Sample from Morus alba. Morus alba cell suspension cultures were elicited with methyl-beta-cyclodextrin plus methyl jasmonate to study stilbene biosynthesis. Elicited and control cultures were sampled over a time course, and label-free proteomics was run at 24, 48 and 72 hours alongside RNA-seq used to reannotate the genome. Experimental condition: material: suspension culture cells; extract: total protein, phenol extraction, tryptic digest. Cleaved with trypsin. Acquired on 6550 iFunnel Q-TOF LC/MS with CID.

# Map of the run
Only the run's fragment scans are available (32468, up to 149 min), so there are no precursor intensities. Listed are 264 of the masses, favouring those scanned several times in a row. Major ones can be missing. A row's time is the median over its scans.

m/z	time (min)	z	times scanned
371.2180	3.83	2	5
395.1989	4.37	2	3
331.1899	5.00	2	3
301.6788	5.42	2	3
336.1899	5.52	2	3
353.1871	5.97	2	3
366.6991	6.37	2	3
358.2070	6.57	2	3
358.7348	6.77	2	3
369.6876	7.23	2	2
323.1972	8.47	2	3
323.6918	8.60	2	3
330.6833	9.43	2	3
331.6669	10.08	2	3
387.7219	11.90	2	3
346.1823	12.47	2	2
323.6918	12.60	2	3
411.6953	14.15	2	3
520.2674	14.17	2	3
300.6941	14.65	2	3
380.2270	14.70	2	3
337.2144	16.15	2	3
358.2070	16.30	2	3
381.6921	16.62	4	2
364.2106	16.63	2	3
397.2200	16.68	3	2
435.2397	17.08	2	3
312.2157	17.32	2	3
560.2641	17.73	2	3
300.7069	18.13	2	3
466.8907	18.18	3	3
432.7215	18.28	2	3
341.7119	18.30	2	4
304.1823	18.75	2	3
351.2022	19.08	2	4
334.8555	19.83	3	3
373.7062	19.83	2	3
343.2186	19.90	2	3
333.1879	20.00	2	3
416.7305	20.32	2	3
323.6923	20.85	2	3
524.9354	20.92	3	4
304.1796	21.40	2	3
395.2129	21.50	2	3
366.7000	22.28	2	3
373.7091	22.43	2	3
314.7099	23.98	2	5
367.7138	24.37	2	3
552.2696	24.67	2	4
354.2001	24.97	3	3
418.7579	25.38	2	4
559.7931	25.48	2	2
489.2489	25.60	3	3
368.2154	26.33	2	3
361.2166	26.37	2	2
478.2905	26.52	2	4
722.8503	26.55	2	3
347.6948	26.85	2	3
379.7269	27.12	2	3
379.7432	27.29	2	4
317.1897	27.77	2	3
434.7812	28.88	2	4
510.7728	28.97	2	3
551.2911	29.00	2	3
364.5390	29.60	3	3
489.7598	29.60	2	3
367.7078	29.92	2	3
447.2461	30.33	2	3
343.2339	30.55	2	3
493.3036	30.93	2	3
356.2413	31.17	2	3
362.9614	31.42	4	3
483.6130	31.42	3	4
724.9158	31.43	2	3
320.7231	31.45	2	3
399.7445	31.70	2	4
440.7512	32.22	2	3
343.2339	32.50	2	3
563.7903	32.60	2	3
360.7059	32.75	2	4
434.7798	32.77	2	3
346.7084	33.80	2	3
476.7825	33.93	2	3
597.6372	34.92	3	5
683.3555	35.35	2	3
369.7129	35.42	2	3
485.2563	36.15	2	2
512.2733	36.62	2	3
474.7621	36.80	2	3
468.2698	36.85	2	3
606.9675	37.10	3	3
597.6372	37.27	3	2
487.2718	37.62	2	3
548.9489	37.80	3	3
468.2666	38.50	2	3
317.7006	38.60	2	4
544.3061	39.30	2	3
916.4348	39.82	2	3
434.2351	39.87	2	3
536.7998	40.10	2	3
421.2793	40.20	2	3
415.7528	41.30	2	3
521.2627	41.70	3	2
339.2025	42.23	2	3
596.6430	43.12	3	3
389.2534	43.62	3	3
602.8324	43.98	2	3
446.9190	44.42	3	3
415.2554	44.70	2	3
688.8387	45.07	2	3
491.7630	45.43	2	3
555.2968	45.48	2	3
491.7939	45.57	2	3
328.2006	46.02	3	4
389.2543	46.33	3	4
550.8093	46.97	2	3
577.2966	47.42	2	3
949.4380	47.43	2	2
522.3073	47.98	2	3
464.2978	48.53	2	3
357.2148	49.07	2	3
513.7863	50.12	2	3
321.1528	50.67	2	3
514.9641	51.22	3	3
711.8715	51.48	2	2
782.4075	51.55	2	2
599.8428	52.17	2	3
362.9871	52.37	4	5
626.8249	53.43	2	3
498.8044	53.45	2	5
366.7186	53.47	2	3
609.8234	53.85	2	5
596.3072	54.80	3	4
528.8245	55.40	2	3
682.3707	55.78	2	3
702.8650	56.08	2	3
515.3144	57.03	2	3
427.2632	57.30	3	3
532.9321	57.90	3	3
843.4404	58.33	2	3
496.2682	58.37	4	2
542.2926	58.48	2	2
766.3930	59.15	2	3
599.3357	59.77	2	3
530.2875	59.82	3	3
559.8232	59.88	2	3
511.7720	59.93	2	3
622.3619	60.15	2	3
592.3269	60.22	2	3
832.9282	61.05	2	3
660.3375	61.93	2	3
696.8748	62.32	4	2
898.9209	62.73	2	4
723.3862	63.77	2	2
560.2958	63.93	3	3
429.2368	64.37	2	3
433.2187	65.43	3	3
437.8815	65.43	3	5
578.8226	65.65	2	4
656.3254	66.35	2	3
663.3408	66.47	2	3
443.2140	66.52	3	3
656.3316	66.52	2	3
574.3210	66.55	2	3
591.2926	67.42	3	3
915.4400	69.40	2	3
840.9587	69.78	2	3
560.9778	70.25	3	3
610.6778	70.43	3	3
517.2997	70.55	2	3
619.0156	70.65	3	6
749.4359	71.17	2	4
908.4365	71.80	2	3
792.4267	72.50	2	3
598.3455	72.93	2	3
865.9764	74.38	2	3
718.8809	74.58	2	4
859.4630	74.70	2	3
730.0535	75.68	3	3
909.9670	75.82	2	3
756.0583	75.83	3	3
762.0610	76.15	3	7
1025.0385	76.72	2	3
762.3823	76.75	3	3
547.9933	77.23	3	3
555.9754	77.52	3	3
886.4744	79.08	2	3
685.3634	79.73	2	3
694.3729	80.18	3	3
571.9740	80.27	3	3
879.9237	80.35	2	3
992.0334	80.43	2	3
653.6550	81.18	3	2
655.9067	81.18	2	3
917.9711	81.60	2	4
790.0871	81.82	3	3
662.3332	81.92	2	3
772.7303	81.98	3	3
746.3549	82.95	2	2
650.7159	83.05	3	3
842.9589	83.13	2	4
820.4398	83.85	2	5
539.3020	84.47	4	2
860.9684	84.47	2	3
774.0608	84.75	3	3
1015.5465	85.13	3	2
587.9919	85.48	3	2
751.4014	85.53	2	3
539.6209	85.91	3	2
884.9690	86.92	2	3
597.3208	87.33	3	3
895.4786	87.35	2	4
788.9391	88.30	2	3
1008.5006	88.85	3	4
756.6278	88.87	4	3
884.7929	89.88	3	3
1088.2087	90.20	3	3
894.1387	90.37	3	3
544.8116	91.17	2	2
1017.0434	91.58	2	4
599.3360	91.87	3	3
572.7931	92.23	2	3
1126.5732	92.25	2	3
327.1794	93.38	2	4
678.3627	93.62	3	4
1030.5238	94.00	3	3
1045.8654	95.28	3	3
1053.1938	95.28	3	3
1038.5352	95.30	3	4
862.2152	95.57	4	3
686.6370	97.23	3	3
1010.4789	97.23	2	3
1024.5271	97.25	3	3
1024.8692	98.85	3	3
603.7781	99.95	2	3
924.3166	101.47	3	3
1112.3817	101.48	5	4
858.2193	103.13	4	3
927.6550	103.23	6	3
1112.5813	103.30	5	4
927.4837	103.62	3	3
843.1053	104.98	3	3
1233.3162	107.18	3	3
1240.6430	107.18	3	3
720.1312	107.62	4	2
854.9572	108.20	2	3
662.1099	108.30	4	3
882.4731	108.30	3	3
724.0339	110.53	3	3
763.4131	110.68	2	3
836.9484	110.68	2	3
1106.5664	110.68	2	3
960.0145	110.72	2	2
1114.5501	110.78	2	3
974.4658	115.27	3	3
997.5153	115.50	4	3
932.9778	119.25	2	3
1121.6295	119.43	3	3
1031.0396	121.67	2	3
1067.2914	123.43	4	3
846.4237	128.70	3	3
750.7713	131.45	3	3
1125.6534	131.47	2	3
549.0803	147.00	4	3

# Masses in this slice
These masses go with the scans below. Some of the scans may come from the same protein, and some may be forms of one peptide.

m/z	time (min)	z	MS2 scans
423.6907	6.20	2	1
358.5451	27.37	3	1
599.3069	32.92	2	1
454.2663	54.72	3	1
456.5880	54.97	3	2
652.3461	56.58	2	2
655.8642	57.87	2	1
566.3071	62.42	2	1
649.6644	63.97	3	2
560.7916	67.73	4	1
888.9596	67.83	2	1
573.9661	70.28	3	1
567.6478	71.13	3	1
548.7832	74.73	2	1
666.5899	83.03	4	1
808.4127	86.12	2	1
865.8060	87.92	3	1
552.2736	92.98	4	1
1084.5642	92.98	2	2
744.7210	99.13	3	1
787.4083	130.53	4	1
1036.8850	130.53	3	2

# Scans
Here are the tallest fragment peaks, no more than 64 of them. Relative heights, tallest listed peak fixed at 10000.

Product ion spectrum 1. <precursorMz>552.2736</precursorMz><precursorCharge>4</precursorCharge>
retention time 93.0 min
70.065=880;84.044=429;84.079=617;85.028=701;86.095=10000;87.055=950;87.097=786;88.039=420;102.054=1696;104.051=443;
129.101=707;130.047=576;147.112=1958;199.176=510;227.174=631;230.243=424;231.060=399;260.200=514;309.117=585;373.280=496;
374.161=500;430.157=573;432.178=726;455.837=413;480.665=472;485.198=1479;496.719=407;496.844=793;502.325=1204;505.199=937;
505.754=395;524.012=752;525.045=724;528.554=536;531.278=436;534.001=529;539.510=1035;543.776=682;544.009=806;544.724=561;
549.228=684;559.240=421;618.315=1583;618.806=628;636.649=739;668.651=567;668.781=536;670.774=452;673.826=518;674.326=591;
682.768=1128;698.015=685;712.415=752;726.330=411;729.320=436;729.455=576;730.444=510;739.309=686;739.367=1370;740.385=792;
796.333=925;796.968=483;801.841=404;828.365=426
Peak labels:
- y1 +K, 147.112
- y2 +I, 260.200
- y3 +L, 373.280
- y4 +E, 502.325
- y6 +NL, 729.455
- y10^2, 618.315
- y12^2 +LE, 739.367
- b5, 485.198
- b7 +ML, 729.320
- y1-H2O, 129.101
- y6-NH3, 712.415
- y11-H2O^2, 673.826
- y11-NH3^2, 674.326
- a1, 87.055
- internal LL, 227.174
- Imm-P, 70.065
- Imm-E-H2O, 84.044
- Imm-K-NH3, 84.079
- Imm-L/I, 86.095
- Imm-D, 88.039
- Imm-E, 102.054
- Imm-M, 104.051
- Imm-L/I M+1, 87.097
Candidate: NPSADMLLEPEELNLELIK plus a potassium ion in place of a proton (+37.956 Da), site not determined
Reliability: tentative, 40%

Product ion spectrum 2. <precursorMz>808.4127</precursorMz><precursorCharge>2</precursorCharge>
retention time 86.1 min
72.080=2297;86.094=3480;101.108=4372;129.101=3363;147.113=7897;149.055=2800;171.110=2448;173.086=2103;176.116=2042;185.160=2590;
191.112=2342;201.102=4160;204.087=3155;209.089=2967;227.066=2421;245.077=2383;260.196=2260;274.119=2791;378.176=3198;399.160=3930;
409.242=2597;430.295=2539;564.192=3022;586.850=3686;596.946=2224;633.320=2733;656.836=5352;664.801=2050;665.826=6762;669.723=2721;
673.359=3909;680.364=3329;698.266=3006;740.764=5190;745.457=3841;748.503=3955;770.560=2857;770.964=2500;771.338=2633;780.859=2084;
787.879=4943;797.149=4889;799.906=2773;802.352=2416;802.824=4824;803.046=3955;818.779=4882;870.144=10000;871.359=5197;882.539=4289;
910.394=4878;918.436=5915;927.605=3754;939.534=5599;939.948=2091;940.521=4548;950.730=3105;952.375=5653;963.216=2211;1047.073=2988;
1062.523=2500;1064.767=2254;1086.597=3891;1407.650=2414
Peak labels:
- y1 +K, 147.113
- y2 +L, 260.196
- y4 +GI, 430.295
- y7 +MLA, 745.457
- y8 +H, 882.539
- y9 +G, 939.534
- y10 +F, 1086.597
- y12^2 +DE, 665.826
- b2 +LG, 171.110
- b8, 871.359
- y1-H2O, 129.101
- y12-H2O^2, 656.836
- precursor-NH3^2, 799.906
- Imm-L/I, 86.094
- Imm-K, 101.108
Candidate: LGDDEFGHMLAGILK
Reliability: firm, 99%

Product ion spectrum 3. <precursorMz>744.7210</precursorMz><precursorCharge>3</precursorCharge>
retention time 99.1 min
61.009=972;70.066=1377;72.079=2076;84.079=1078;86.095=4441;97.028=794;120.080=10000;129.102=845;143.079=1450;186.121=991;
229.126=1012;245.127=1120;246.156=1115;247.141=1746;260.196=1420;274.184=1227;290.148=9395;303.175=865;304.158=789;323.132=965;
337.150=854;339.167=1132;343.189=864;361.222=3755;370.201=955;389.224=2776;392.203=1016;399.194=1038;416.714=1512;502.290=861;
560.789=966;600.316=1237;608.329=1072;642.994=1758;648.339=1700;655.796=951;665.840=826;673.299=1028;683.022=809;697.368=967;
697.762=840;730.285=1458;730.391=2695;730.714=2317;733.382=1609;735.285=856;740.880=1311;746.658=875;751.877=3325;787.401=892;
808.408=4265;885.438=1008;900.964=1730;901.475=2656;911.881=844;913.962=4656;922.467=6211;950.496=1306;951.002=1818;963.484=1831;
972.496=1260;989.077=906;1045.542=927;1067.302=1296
Peak labels:
- y2 +LK, 260.196
- y11^2, 608.329
- y12^2 +D, 665.840
- y14^2 +GD, 751.877
- y15^2 +L, 808.408
- y17^2 +GK[Carbamyl], 922.467
- y18^3 +V, 648.339
- y19^2 +F, 1045.542
- b2 +AA, 143.079
- b3 +F, 290.148
- b4 +V, 389.224
- y1-H2O, 129.102
- y17-NH3^2, 913.962
- y18-NH3^2, 963.484
- b6-NH3, 600.316
- b9-NH3, 885.438
- a4, 361.222
- internal GK[Carbamyl], 229.126
- internal FV, 247.141
- Imm-V, 72.079
- Imm-L/I, 86.095
- Imm-F, 120.080
Candidate: AAFVGK[Carbamyl]LGDDEFGHMLAGILK
Reliability: tentative, 40%

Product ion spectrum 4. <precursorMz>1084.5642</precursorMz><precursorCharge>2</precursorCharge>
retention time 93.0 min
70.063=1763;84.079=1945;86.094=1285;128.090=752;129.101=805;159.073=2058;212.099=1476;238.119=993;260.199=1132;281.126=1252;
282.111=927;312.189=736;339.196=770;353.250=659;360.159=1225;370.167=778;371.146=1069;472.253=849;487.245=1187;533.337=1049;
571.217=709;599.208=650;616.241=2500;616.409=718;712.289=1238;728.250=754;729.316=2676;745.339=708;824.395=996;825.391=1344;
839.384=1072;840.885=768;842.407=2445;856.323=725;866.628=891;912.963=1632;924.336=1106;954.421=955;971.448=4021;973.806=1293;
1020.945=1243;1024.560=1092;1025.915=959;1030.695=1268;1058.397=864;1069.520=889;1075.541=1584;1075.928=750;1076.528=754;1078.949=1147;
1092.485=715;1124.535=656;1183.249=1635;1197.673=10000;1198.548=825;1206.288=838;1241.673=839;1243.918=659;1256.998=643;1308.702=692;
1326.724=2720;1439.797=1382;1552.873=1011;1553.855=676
Peak labels:
- y2 +IK, 260.199
- y10, 1197.673
- y11 +E, 1326.724
- y12 +L, 1439.797
- y13 +L, 1552.873
- b2 +NP, 212.099
- b4 +SA, 370.167
- b6 +DM, 616.241
- b7 +L, 729.316
- b8 +L, 842.407
- b9 +E, 971.448
- y1-H2O, 129.101
- y11-H2O, 1308.702
- b3-H2O, 281.126
- b3-NH3, 282.111
- b6-NH3, 599.208
- b7-NH3, 712.289
- b8-H2O, 824.395
- b8-NH3, 825.391
- b9-NH3, 954.421
- precursor-H2O^2, 1075.541
- internal DML, 360.159
- Imm-P, 70.063
- Imm-L/I, 86.094
Candidate: NPSADMLLEPEELNLELIK
Reliability: good, 90%

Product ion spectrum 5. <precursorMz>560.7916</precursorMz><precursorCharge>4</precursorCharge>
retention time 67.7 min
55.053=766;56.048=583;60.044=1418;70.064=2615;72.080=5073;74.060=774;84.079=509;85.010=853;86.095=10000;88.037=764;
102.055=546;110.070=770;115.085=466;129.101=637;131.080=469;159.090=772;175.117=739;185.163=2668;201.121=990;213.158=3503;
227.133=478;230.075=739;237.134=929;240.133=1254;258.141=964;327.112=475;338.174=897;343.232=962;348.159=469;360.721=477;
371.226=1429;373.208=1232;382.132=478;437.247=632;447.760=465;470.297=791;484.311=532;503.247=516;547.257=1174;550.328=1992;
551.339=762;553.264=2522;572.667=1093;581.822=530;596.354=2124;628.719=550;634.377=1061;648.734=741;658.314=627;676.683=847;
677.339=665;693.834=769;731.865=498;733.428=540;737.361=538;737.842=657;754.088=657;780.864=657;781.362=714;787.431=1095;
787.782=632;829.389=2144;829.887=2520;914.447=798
Peak labels:
- y1 +R, 175.117
- y7, 914.447
- y10^2 +SWQ, 658.314
- y11^2 +A, 693.834
- y12^2 +S, 737.361
- y13^2 +S, 780.864
- y14^2 +P, 829.389
- y14^3, 553.264
- y18^3, 676.683
- b2 +VL, 213.158
- b5 +VTG, 470.297
- a2, 185.163
- internal LVTG, 371.226
- Imm-S, 60.044
- Imm-P, 70.064
- Imm-V, 72.080
- Imm-T, 74.060
- Imm-L/I, 86.095
- Imm-H, 110.070
- Imm-W, 159.090
- y13^2 M+1, 781.362
- y14^2 M+1, 829.887
Candidate: VLVTGLPSSASWQDLKDHMR
Reliability: good, 90%

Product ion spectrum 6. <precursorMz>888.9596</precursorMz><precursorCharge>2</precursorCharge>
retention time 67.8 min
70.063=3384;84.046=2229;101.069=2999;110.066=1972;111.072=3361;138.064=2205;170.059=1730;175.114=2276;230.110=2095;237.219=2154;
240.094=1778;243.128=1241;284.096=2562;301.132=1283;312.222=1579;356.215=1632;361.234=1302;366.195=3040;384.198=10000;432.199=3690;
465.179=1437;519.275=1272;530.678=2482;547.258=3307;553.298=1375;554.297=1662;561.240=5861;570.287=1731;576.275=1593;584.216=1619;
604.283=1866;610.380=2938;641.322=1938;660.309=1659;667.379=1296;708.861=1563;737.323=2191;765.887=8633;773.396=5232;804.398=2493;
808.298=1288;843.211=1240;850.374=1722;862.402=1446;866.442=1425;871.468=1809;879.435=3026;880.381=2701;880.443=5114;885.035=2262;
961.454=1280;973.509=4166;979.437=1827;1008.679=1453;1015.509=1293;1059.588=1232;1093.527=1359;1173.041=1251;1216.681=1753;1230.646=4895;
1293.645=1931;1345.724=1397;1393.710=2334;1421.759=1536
Peak labels:
- y3 +PC[Carbamidomethyl]R, 432.199
- y4 +E, 561.240
- y5 +V, 660.309
- y6 +I, 773.396
- y8 +SL, 973.509
- y11 +GSI, 1230.646
- y12 +Y, 1393.710
- y13^2 +H, 765.887
- b3 +VFH, 384.198
- b4 +Y, 547.258
- b5 +G, 604.283
- b7 +SI, 804.398
- b11, 1216.681
- b12 +E, 1345.724
- b3-H2O, 366.195
- precursor-NH3^2, 880.443
- Imm-P, 70.063
Candidate: VFHYGSISLIVEPC[Carbamidomethyl]R
Reliability: firm, 99%

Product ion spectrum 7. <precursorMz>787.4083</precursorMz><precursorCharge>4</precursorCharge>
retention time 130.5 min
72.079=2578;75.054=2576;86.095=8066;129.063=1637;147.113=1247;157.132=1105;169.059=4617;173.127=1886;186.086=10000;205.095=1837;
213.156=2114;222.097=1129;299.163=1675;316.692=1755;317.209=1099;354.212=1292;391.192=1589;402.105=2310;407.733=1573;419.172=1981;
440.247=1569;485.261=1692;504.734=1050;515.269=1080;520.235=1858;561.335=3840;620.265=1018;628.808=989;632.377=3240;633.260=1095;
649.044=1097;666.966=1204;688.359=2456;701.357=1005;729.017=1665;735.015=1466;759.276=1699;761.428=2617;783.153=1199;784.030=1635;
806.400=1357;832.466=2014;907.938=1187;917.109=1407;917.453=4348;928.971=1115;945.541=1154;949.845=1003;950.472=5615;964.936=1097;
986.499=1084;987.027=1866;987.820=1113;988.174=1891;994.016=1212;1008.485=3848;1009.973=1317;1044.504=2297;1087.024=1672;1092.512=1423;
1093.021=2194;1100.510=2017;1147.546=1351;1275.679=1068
Peak labels:
- y1 +K, 147.113
- y5, 561.335
- y6 +A, 632.377
- y6^2, 316.692
- y7 +E, 761.428
- y8 +A, 832.466
- y9 +L, 945.541
- y13, 1275.679
- y19^2, 986.499
- b2 +GQ, 186.086
- y8-H2O^2, 407.733
- b2-NH3, 169.059
- b10-H2O, 1044.504
- precursor-NH3^4, 783.153
- Imm-V, 72.079
- Imm-L/I, 86.095
Candidate: GQIVSFGEMLIDFVPTVSGVSLAEAPGFLK with a potassium ion in place of a proton (+37.956 Da) (unlocalised)
Reliability: tentative, 40%

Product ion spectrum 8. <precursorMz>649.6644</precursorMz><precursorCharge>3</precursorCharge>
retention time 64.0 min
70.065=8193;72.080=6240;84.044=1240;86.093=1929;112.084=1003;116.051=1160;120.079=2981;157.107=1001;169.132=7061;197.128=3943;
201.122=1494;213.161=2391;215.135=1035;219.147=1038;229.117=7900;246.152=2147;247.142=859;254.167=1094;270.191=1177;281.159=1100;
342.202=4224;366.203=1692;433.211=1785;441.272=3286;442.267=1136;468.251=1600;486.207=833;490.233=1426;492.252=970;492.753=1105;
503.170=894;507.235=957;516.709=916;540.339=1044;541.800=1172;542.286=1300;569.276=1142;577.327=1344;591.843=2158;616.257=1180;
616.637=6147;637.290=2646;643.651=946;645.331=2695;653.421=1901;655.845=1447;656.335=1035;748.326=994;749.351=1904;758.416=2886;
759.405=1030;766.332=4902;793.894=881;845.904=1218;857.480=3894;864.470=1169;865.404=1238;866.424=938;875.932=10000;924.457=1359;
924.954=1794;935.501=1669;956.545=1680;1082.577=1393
Peak labels:
- y2 +AR, 246.152
- y4 +ED, 490.233
- y5 +F, 637.290
- y6 +E, 766.332
- y7 +V, 865.404
- y7^2, 433.211
- y13^2, 749.351
- y15^2 +PR, 875.932
- y16^2 +P, 924.457
- y16^3, 616.637
- b2 +VP, 197.128
- b8, 864.470
- b9 +A, 935.501
- b9^2, 468.251
- b10 +F, 1082.577
- b10^2, 541.800
- b12^2 +VE, 655.845
- b14^2 +FE, 793.894
- y1-H2O, 157.107
- y6-H2O, 748.326
- b7-H2O^2, 342.202
- a2, 169.132
- precursor-H2O^3, 643.651
- internal VE-CO, 201.122
- internal FV-CO, 219.147
- internal VE, 229.117
- internal FV, 247.142
- Imm-P, 70.065
- Imm-V, 72.080
- Imm-E-H2O, 84.044
- Imm-F, 120.079
- y16^2 M+1, 924.954
Candidate: VPPRPPGYAFVEFEDAR
Reliability: firm, 99%

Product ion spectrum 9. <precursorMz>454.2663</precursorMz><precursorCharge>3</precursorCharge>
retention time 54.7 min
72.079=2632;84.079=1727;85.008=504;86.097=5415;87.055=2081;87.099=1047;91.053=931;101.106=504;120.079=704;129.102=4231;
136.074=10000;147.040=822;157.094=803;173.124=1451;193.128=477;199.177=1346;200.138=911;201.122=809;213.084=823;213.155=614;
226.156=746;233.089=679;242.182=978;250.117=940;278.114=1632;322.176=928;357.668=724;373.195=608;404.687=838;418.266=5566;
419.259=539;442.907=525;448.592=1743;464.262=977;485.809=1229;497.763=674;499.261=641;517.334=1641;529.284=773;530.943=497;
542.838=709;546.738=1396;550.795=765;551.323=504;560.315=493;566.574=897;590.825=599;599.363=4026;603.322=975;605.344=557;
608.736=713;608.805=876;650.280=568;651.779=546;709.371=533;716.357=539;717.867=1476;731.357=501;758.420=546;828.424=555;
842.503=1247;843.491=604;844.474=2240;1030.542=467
Peak labels:
- y4, 418.266
- y5 +V, 517.334
- y8 +PDL, 842.503
- y11^2 +NIK, 599.363
- b2 +YN, 278.114
- b9, 1030.542
- y1-H2O, 129.102
- y2-H2O, 200.138
- y2-NH3, 201.122
- a2, 250.117
- precursor-NH3^3, 448.592
- internal KP, 226.156
- Imm-V, 72.079
- Imm-L/I, 86.097
- Imm-N, 87.055
- Imm-K, 101.106
- Imm-Y, 136.074
- Imm-L/I M+1, 87.099
Candidate: YNIKPDLVSLAK
Reliability: firm, 99%

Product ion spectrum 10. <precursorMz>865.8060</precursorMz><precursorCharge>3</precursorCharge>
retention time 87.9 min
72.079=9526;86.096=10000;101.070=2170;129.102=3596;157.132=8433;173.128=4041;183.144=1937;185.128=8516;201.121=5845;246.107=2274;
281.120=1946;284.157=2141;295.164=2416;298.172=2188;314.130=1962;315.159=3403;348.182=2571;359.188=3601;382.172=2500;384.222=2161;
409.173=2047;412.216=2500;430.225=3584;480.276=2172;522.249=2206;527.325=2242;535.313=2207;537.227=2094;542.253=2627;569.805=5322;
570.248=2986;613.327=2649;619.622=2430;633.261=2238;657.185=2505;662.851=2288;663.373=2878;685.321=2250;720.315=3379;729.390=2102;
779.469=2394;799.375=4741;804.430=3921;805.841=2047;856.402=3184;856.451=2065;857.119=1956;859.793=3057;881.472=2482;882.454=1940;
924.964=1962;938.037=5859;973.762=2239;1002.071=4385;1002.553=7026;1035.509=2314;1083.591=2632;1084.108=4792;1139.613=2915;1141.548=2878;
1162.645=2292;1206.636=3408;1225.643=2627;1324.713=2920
Peak labels:
- y10^2, 569.805
- y11 +S, 1225.643
- y11^2, 613.327
- y12 +V, 1324.713
- y12^2, 662.851
- y18^2, 938.037
- y19^2 +Q, 1002.071
- y20^2 +Y, 1083.591
- y22^2 +SA, 1162.645
- y23^3 +S, 804.430
- b2 +AL, 185.128
- b4 +SS, 359.188
- b5 +A, 430.225
- y1-H2O, 129.102
- b5-H2O, 412.216
- a2, 157.132
- precursor-H2O^3, 859.793
- internal SSA, 246.107
- internal SSAY, 409.173
- Imm-V, 72.079
- Imm-L/I, 86.096
- Imm-Q, 101.070
Candidate: ALSSAYQPIGAVLVSPEISEVIHSK
Reliability: good, 90%

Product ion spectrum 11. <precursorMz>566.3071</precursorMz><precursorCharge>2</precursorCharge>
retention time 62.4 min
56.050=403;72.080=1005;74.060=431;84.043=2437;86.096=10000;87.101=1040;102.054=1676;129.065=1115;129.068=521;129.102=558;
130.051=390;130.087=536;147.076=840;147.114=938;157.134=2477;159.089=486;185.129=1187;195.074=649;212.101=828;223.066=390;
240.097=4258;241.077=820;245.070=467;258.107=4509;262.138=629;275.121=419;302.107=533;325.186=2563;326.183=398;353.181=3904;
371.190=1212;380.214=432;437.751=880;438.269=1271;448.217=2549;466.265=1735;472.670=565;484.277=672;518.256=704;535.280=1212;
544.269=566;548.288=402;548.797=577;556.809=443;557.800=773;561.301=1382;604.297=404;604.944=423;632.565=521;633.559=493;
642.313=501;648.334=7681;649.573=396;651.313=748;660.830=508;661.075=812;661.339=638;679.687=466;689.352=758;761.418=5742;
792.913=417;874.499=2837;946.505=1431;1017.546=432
Peak labels:
- y1 +K, 147.114
- y2 +D, 262.138
- y3 +W, 448.217
- y4 +I, 561.301
- y5 +S, 648.334
- y6 +L, 761.418
- y7 +I, 874.499
- y7^2, 437.751
- b2 +EQ, 258.107
- b3 +I, 371.190
- b4 +L, 484.277
- y1-H2O, 129.102
- y1-NH3, 130.087
- y4-NH3, 544.269
- b2-H2O, 240.097
- b2-NH3, 241.077
- b3-H2O, 353.181
- b4-H2O, 466.265
- a1, 102.054
- Imm-E-H2O, 84.043
- Imm-L/I, 86.096
- Imm-W, 159.089
Candidate: EQILSIWDK
Reliability: firm, 99%

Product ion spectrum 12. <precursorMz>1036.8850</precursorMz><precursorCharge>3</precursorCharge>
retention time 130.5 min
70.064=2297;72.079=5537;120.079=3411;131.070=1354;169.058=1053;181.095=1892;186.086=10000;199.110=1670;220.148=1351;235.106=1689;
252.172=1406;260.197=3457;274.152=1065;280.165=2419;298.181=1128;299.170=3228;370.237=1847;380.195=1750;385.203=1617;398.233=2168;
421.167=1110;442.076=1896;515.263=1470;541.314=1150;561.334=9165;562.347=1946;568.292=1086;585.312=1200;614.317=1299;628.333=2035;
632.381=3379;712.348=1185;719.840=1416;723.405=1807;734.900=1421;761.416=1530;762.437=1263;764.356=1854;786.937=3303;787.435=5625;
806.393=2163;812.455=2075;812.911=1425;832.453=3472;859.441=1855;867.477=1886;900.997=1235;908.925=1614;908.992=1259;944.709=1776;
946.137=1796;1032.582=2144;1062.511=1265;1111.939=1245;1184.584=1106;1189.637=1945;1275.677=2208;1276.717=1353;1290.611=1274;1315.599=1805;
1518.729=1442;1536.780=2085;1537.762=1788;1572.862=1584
Peak labels:
- y2 +LK, 260.197
- y5 +PGF, 561.334
- y6 +A, 632.381
- y7 +E, 761.416
- y8 +A, 832.453
- y10 +SL, 1032.582
- y13 +SGV, 1275.677
- y16 +PTV, 1572.862
- y16^2, 786.937
- b2 +GQ, 186.086
- b3 +I, 299.170
- b4 +V, 398.233
- b10, 1062.511
- b14, 1536.780
- y18-H2O^2, 900.997
- b2-NH3, 169.058
- internal SF, 235.106
- internal SFGE, 421.167
- Imm-P, 70.064
- Imm-V, 72.079
- Imm-F, 120.079
- y16^2 M+1, 787.435
Candidate: GQIVSFGEMLIDFVPTVSGVSLAEAPGFLK
Reliability: good, 90%

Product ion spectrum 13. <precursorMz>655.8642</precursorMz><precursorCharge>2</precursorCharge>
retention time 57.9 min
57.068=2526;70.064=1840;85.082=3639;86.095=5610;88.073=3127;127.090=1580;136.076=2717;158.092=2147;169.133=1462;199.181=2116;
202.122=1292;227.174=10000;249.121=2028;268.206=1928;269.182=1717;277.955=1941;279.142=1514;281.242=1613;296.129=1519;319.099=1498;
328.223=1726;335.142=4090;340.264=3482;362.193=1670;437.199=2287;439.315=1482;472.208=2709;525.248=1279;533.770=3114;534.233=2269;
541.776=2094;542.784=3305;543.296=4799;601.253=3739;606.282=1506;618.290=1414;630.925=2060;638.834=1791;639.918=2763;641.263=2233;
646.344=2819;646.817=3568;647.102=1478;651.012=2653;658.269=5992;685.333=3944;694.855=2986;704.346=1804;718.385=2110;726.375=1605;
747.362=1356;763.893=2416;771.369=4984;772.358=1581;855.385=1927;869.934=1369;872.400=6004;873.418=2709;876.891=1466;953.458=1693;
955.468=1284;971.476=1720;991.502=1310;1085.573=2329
Peak labels:
- y4, 472.208
- y5 +E, 601.253
- y6 +G, 658.269
- y7 +L, 771.369
- y8 +T, 872.400
- y9 +V, 971.476
- y10^2 +L, 542.784
- b2 +LL, 227.174
- b3 +L, 340.264
- y1-NH3, 158.092
- y8-NH3, 855.385
- y9-H2O, 953.458
- y10-H2O^2, 533.770
- a2, 199.181
- Imm-L/I, 86.095
Candidate: LLLVTLGEHGCR
Reliability: firm, 99%

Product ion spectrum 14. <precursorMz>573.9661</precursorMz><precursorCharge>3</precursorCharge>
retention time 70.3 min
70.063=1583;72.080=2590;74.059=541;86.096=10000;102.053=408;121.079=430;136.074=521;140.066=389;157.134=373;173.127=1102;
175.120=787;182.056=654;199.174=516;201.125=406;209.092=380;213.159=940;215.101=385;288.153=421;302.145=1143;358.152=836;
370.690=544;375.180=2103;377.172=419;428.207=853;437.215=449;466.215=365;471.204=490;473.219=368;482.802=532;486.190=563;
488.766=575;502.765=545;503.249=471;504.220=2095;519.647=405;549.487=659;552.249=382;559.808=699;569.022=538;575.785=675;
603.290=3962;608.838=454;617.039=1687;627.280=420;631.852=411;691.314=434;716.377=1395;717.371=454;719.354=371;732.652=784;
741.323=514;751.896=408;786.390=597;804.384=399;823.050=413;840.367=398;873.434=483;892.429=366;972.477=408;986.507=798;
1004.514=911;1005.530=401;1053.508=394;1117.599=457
Relative to scan 6, the neutral mass is about 57.03 Da lighter. Moved by the same mass: that scan's y3 to 375.180, y4 to 504.220, y5 to 603.290, y6 to 716.377.
Peak labels:
- y1 +R, 175.120
- y3 +PC, 375.180
- y4 +E, 504.220
- y5 +V, 603.290
- y5^2, 302.145
- y6 +I, 716.377
- b6, 691.314
- b9 +ISL, 1004.514
- b9^2, 502.765
- b10 +I, 1117.599
- b11^2 +V, 608.838
- y3-NH3, 358.152
- b7-H2O, 786.390
- b8-H2O, 873.434
- b8-H2O^2, 437.215
- b9-H2O, 986.507
- internal SI-CO, 173.127
- internal SI, 201.125
- internal IV, 213.159
- internal SIS, 288.153
- Imm-P, 70.063
- Imm-V, 72.080
- Imm-L/I, 86.096
- Imm-Y, 136.074
Candidate: VFHYGSISLIVEPCR
Reliability: good, 85%

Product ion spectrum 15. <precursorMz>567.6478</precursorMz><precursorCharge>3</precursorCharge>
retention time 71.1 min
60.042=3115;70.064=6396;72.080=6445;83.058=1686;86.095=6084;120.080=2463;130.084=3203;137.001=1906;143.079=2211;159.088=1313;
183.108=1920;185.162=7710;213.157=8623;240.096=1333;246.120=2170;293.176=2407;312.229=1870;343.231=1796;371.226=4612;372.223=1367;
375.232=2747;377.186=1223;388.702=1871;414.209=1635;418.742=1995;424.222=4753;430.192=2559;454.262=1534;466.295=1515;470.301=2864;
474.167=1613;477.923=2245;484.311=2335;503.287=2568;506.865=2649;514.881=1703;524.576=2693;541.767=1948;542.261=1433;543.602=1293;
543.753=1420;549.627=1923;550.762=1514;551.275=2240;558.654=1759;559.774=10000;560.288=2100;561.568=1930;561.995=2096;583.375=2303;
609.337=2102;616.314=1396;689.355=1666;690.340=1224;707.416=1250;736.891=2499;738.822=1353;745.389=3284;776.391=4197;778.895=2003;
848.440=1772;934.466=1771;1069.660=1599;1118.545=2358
Relative to scan 5, the neutral mass is about 539.22 Da lighter. The peaks in common include that scan's b2 and b5. Shifted by that mass, divided by the ion's charge: scan 5's y10^2 to 388.702 (y6^2 here), y11^2 to 424.222 (y7^2 here), y14^2 to 559.774 (y10^2 here).
Peak labels:
- y4, 503.287
- y5 +W, 689.355
- y6 +S, 776.391
- y6^2, 388.702
- y7^2 +A, 424.222
- y8 +S, 934.466
- y10 +PS, 1118.545
- y10^2, 559.774
- y11^2 +L, 616.314
- b2 +VL, 213.157
- b3 +V, 312.229
- b5 +TG, 470.301
- b6 +L, 583.375
- y10-H2O^2, 550.762
- y10-NH3^2, 551.275
- a2, 185.162
- internal LVTG, 371.226
- internal PSSAS, 430.192
- Imm-P, 70.064
- Imm-V, 72.080
- Imm-L/I, 86.095
Candidate: VLVTGLPSSASWQDLK
Reliability: firm, 99%

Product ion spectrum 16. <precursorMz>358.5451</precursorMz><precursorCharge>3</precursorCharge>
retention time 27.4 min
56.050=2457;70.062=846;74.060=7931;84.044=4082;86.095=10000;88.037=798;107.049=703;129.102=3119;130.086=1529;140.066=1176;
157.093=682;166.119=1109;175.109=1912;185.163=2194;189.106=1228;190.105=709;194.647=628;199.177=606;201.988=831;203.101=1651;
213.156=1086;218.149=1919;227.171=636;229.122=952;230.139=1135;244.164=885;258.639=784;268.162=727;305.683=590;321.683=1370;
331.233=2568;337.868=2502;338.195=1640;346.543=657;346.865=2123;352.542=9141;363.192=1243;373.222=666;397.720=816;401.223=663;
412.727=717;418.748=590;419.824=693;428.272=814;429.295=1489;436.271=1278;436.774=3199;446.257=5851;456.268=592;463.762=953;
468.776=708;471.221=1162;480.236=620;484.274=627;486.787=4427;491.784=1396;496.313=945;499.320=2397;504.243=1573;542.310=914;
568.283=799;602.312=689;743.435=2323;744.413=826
Peak labels:
- y1^2 +K, 74.060
- y2 +A, 218.149
- y3 +L, 331.233
- y3^2, 166.119
- y4 +D, 446.257
- y7 +PSL, 743.435
- y9^2 +TK, 486.787
- b2 +TT, 203.101
- y1-H2O, 129.102
- y1-NH3, 130.086
- y5-NH3, 542.310
- b6-H2O^2, 305.683
- b7-H2O^2, 363.192
- a2, 175.109
- precursor-H2O^3, 352.542
- Imm-L/I, 86.095
Candidate: TTKPSLDLAK
Reliability: firm, 99%

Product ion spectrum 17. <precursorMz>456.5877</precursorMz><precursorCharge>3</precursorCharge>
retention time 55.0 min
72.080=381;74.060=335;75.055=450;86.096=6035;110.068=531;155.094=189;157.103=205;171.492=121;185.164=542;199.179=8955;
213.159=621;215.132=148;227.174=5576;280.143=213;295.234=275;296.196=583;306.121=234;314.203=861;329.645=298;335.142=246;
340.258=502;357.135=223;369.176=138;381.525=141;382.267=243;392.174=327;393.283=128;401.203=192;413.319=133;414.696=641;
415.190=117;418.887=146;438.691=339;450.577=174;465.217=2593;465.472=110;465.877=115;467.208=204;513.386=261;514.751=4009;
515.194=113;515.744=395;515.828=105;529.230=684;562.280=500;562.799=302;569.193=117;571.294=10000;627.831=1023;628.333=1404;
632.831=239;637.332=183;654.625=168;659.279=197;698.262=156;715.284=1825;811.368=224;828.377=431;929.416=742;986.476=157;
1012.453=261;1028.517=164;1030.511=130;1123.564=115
Relative to scan 13, the neutral mass is about 57.03 Da heavier. The peaks in common include scan 13's b2 and b3. Moved by the same mass, divided by the ion's charge: scan 13's y4 to 529.230, y6 to 715.284, y8 to 929.416, y10^2 to 571.294.
Peak labels:
- y3 +GC[Carbamidomethyl]R, 392.174
- y4 +H, 529.230
- y5^2 +E, 329.645
- y6 +G, 715.284
- y7 +L, 828.377
- y7^2, 414.696
- y8 +T, 929.416
- y8^2, 465.217
- y9^2 +V, 514.751
- y10^2 +L, 571.294
- y11^2 +L, 627.831
- b2 +LL, 227.174
- b3 +L, 340.258
- y6-NH3, 698.262
- y10-H2O, 1123.564
- y10-H2O^2, 562.280
- a2, 199.179
- precursor-H2O^3, 450.577
- internal LV-CO, 185.164
- internal LV, 213.159
- internal TLGE, 401.203
- Imm-V, 72.080
- Imm-T, 74.060
- Imm-L/I, 86.096
- y11^2 M+1, 628.333
Candidate: LLLVTLGEHGC[Carbamidomethyl]R
Reliability: firm, 99%

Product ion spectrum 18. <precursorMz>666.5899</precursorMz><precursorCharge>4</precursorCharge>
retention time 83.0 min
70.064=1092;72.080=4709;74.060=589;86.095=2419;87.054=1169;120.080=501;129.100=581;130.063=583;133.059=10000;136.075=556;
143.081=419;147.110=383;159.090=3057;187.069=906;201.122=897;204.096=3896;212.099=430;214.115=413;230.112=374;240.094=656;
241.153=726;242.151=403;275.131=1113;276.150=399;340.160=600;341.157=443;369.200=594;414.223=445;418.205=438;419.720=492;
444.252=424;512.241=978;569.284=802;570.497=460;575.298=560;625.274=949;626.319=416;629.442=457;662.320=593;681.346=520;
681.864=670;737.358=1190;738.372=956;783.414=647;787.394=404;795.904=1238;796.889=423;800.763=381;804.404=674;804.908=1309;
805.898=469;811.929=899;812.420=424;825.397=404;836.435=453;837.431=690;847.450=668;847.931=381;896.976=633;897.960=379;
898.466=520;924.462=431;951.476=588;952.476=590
Peak labels:
- y1 +K, 147.110
- y1^2, 74.060
- y2 +E, 276.150
- y13^2, 783.414
- y14^2 +G, 811.929
- y15^2 +A, 847.450
- y16^2 +T, 897.960
- b6, 625.274
- y1-H2O, 129.100
- y12-NH3^2, 681.864
- b10-H2O^2, 512.241
- precursor-NH3^4, 662.320
- internal TAG, 230.112
- Imm-P, 70.064
- Imm-V, 72.080
- Imm-L/I, 86.095
- Imm-F, 120.080
- Imm-W, 159.090
- y16^2 M+1, 898.466
Candidate: GHDMLAPFTAGWQSTDLHPLVIEK
Reliability: good, 90%

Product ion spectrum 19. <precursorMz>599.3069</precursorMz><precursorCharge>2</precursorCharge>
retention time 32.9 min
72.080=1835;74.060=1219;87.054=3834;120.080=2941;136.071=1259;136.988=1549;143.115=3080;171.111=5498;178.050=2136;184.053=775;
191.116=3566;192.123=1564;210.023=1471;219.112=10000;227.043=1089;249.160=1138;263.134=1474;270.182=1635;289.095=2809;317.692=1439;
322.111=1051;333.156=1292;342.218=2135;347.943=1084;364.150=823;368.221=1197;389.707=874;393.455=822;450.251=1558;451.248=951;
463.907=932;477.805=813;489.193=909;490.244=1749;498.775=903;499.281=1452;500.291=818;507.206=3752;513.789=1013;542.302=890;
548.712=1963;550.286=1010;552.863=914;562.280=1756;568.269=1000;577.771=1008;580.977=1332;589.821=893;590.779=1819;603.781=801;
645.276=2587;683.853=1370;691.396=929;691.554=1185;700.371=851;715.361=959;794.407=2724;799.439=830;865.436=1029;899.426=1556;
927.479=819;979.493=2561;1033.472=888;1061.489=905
Peak labels:
- y4, 450.251
- y6^2 +AI, 317.692
- y7 +G, 691.396
- y8 +C, 794.407
- y9 +A, 865.436
- y10 +N, 979.493
- y10^2, 490.244
- b2 +FA, 219.112
- b3 +N, 333.156
- b5 +AC, 507.206
- b5-H2O, 489.193
- b11-H2O, 1033.472
- a2, 191.116
- precursor-NH3^2, 590.779
- internal NAC, 289.095
- Imm-T, 74.060
- Imm-N, 87.054
- Imm-F, 120.080
Candidate: FANACGAITTTK
Reliability: good, 90%

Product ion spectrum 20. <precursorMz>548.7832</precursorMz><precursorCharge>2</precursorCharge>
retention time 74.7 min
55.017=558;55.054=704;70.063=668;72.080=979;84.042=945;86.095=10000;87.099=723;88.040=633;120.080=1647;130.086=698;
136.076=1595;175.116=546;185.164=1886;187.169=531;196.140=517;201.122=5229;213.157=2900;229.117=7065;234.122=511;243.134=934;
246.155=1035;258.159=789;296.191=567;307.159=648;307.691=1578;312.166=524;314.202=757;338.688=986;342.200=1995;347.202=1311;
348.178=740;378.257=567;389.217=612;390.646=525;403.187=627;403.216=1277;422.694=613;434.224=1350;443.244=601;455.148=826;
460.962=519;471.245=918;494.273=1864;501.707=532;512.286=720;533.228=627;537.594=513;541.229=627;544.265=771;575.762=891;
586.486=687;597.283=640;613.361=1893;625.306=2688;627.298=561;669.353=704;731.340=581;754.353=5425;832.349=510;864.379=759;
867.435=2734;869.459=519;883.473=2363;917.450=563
Peak labels:
- y1 +R, 175.116
- y2 +A, 246.155
- y3 +T, 347.202
- y4 +F, 494.273
- y5 +M, 625.306
- y6 +E, 754.353
- y7 +I, 867.435
- y7^2, 434.224
- b2 +DL, 229.117
- b3 +I, 342.200
- b4 +E, 471.245
- b6-H2O, 731.340
- a1, 88.040
- a2, 201.122
- a3, 314.202
- internal IE, 243.134
- Imm-L/I, 86.095
- Imm-F, 120.080
- Imm-L/I M+1, 87.099
Candidate: DLIEMFTAR via the M+1 peak
Reliability: firm, 99%

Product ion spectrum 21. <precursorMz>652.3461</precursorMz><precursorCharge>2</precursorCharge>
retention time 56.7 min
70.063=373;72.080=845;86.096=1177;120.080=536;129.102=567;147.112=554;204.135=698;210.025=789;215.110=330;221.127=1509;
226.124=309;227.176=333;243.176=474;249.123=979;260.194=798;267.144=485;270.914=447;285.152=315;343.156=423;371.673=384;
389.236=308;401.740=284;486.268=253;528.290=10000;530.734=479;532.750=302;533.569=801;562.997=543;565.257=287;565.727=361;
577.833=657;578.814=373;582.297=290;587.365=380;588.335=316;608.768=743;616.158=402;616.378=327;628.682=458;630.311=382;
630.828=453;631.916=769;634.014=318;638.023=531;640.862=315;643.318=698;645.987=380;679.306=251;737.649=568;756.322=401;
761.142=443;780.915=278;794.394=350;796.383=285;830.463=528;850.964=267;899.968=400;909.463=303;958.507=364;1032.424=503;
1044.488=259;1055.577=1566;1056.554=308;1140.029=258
Peak labels:
- y1 +K, 147.112
- y2 +I, 260.194
- y3 +E, 389.236
- y7, 830.463
- y8 +Q, 958.507
- y9 +P, 1055.577
- y9^2, 528.290
- y10^2 +T, 578.814
- b2 +FT, 249.123
- b9, 1044.488
- y1-H2O, 129.102
- a2, 221.127
- Imm-P, 70.063
- Imm-V, 72.080
- Imm-L/I, 86.096
- Imm-F, 120.080
Candidate: FTPQDLNVEIK
Reliability: firm, 99%

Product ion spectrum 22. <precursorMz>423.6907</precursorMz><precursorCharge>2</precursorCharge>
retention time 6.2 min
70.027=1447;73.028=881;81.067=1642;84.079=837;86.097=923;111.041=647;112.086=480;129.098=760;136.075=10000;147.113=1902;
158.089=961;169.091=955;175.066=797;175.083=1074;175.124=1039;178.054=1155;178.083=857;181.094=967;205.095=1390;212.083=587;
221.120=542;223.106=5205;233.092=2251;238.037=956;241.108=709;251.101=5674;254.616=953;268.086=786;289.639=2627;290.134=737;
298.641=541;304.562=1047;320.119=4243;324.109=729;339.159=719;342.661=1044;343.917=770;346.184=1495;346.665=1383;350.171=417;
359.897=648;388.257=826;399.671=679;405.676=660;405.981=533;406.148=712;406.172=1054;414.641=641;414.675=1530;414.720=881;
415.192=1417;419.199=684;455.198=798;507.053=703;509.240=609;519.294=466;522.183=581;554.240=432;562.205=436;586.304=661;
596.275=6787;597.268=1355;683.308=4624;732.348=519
Peak labels:
- y4, 346.184
- y5 +Y, 509.240
- y6 +S, 596.275
- y6^2, 298.641
- y7 +S, 683.308
- b2 +YS, 251.101
- y1-NH3, 158.089
- y6-H2O^2, 289.639
- b2-H2O, 233.092
- b3-H2O, 320.119
- a2, 223.106
- Imm-R-NH3, 112.086
- Imm-Y, 136.075
Candidate: YSSYGGGR
Reliability: good, 95%

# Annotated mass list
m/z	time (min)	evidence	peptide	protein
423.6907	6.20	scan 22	YSSYGGGR	Pre-mRNA-splicing factor SF2 (W9S4L6)
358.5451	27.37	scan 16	TTKPSLDLAK	Putative aminotransferase y4uB (W9RF04)
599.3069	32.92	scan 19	FANACGAITTTK	fructokinase (W9RP12)
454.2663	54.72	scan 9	YNIKPDLVSLAK	Putative aminotransferase y4uB (W9RF04)
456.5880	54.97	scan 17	LLLVTLGEHGC[Carbamidomethyl]R	fructokinase (W9RP12)
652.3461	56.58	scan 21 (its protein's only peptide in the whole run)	FTPQDLNVEIK	Electron transfer flavoprotein subunit beta (W9R423) (rests on one peptide)
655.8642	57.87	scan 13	LLLVTLGEHGCR	fructokinase (W9RP12)
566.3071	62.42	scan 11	EQILSIWDK	fructokinase (W9RP12)
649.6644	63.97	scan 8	VPPRPPGYAFVEFEDAR	Pre-mRNA-splicing factor SF2 (W9S4L6)
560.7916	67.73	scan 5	VLVTGLPSSASWQDLKDHMR	Pre-mRNA-splicing factor SF2 (W9S4L6)
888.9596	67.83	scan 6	VFHYGSISLIVEPC[Carbamidomethyl]R	fructokinase (W9RP12)
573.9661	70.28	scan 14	VFHYGSISLIVEPCR	fructokinase (W9RP12)
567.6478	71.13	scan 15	VLVTGLPSSASWQDLK	Pre-mRNA-splicing factor SF2 (W9S4L6)
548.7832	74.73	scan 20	DLIEMFTAR via the M+1 peak	Putative aminotransferase y4uB (W9RF04)
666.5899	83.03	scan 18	GHDMLAPFTAGWQSTDLHPLVIEK	Putative aminotransferase y4uB (W9RF04)
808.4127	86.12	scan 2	LGDDEFGHMLAGILK	fructokinase (W9RP12)
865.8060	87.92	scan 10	ALSSAYQPIGAVLVSPEISEVIHSK	Putative aminotransferase y4uB (W9RF04)
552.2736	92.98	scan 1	NPSADMLLEPEELNLELIK and a potassium ion in place of a proton (+37.956 Da), position not fixed by the fragments (only a guess)	fructokinase (W9RP12), if the peptide is right
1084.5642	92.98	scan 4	NPSADMLLEPEELNLELIK	fructokinase (W9RP12)
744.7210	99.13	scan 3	AAFVGK[Carbamyl]LGDDEFGHMLAGILK (only a guess)	fructokinase (W9RP12), if the peptide is right
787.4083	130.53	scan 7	GQIVSFGEMLIDFVPTVSGVSLAEAPGFLK plus a potassium ion in place of a proton (+37.956 Da), site not determined (only a guess)	fructokinase (W9RP12), if the peptide is right
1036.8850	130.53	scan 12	GQIVSFGEMLIDFVPTVSGVSLAEAPGFLK	fructokinase (W9RP12)

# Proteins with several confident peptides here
- Scans 2, 4, 6, 11, 12, 13, 14, 17 and 19: 7 peptides of fructokinase (L484_003616, W9RP12, Morus notabilis). These scans cover residues 12-41, 67-81, 118-136, 140-154, 190-198, 233-244 and 298-309 of its 330 residues. Scans 1, 3 and 7 may belong here too.
- Scans 5, 8, 15 and 22: 4 peptides of Pre-mRNA-splicing factor SF2 (L484_006187, W9S4L6, Morus notabilis). These scans cover residues 40-56, 93-100 and 113-132 of its 389 residues.
- Scans 9, 10, 16, 18 and 20: 5 peptides of Putative aminotransferase y4uB (L484_009329, W9RF04, Morus notabilis). These scans cover residues 68-91, 145-163 and 283-319 of its 466 residues.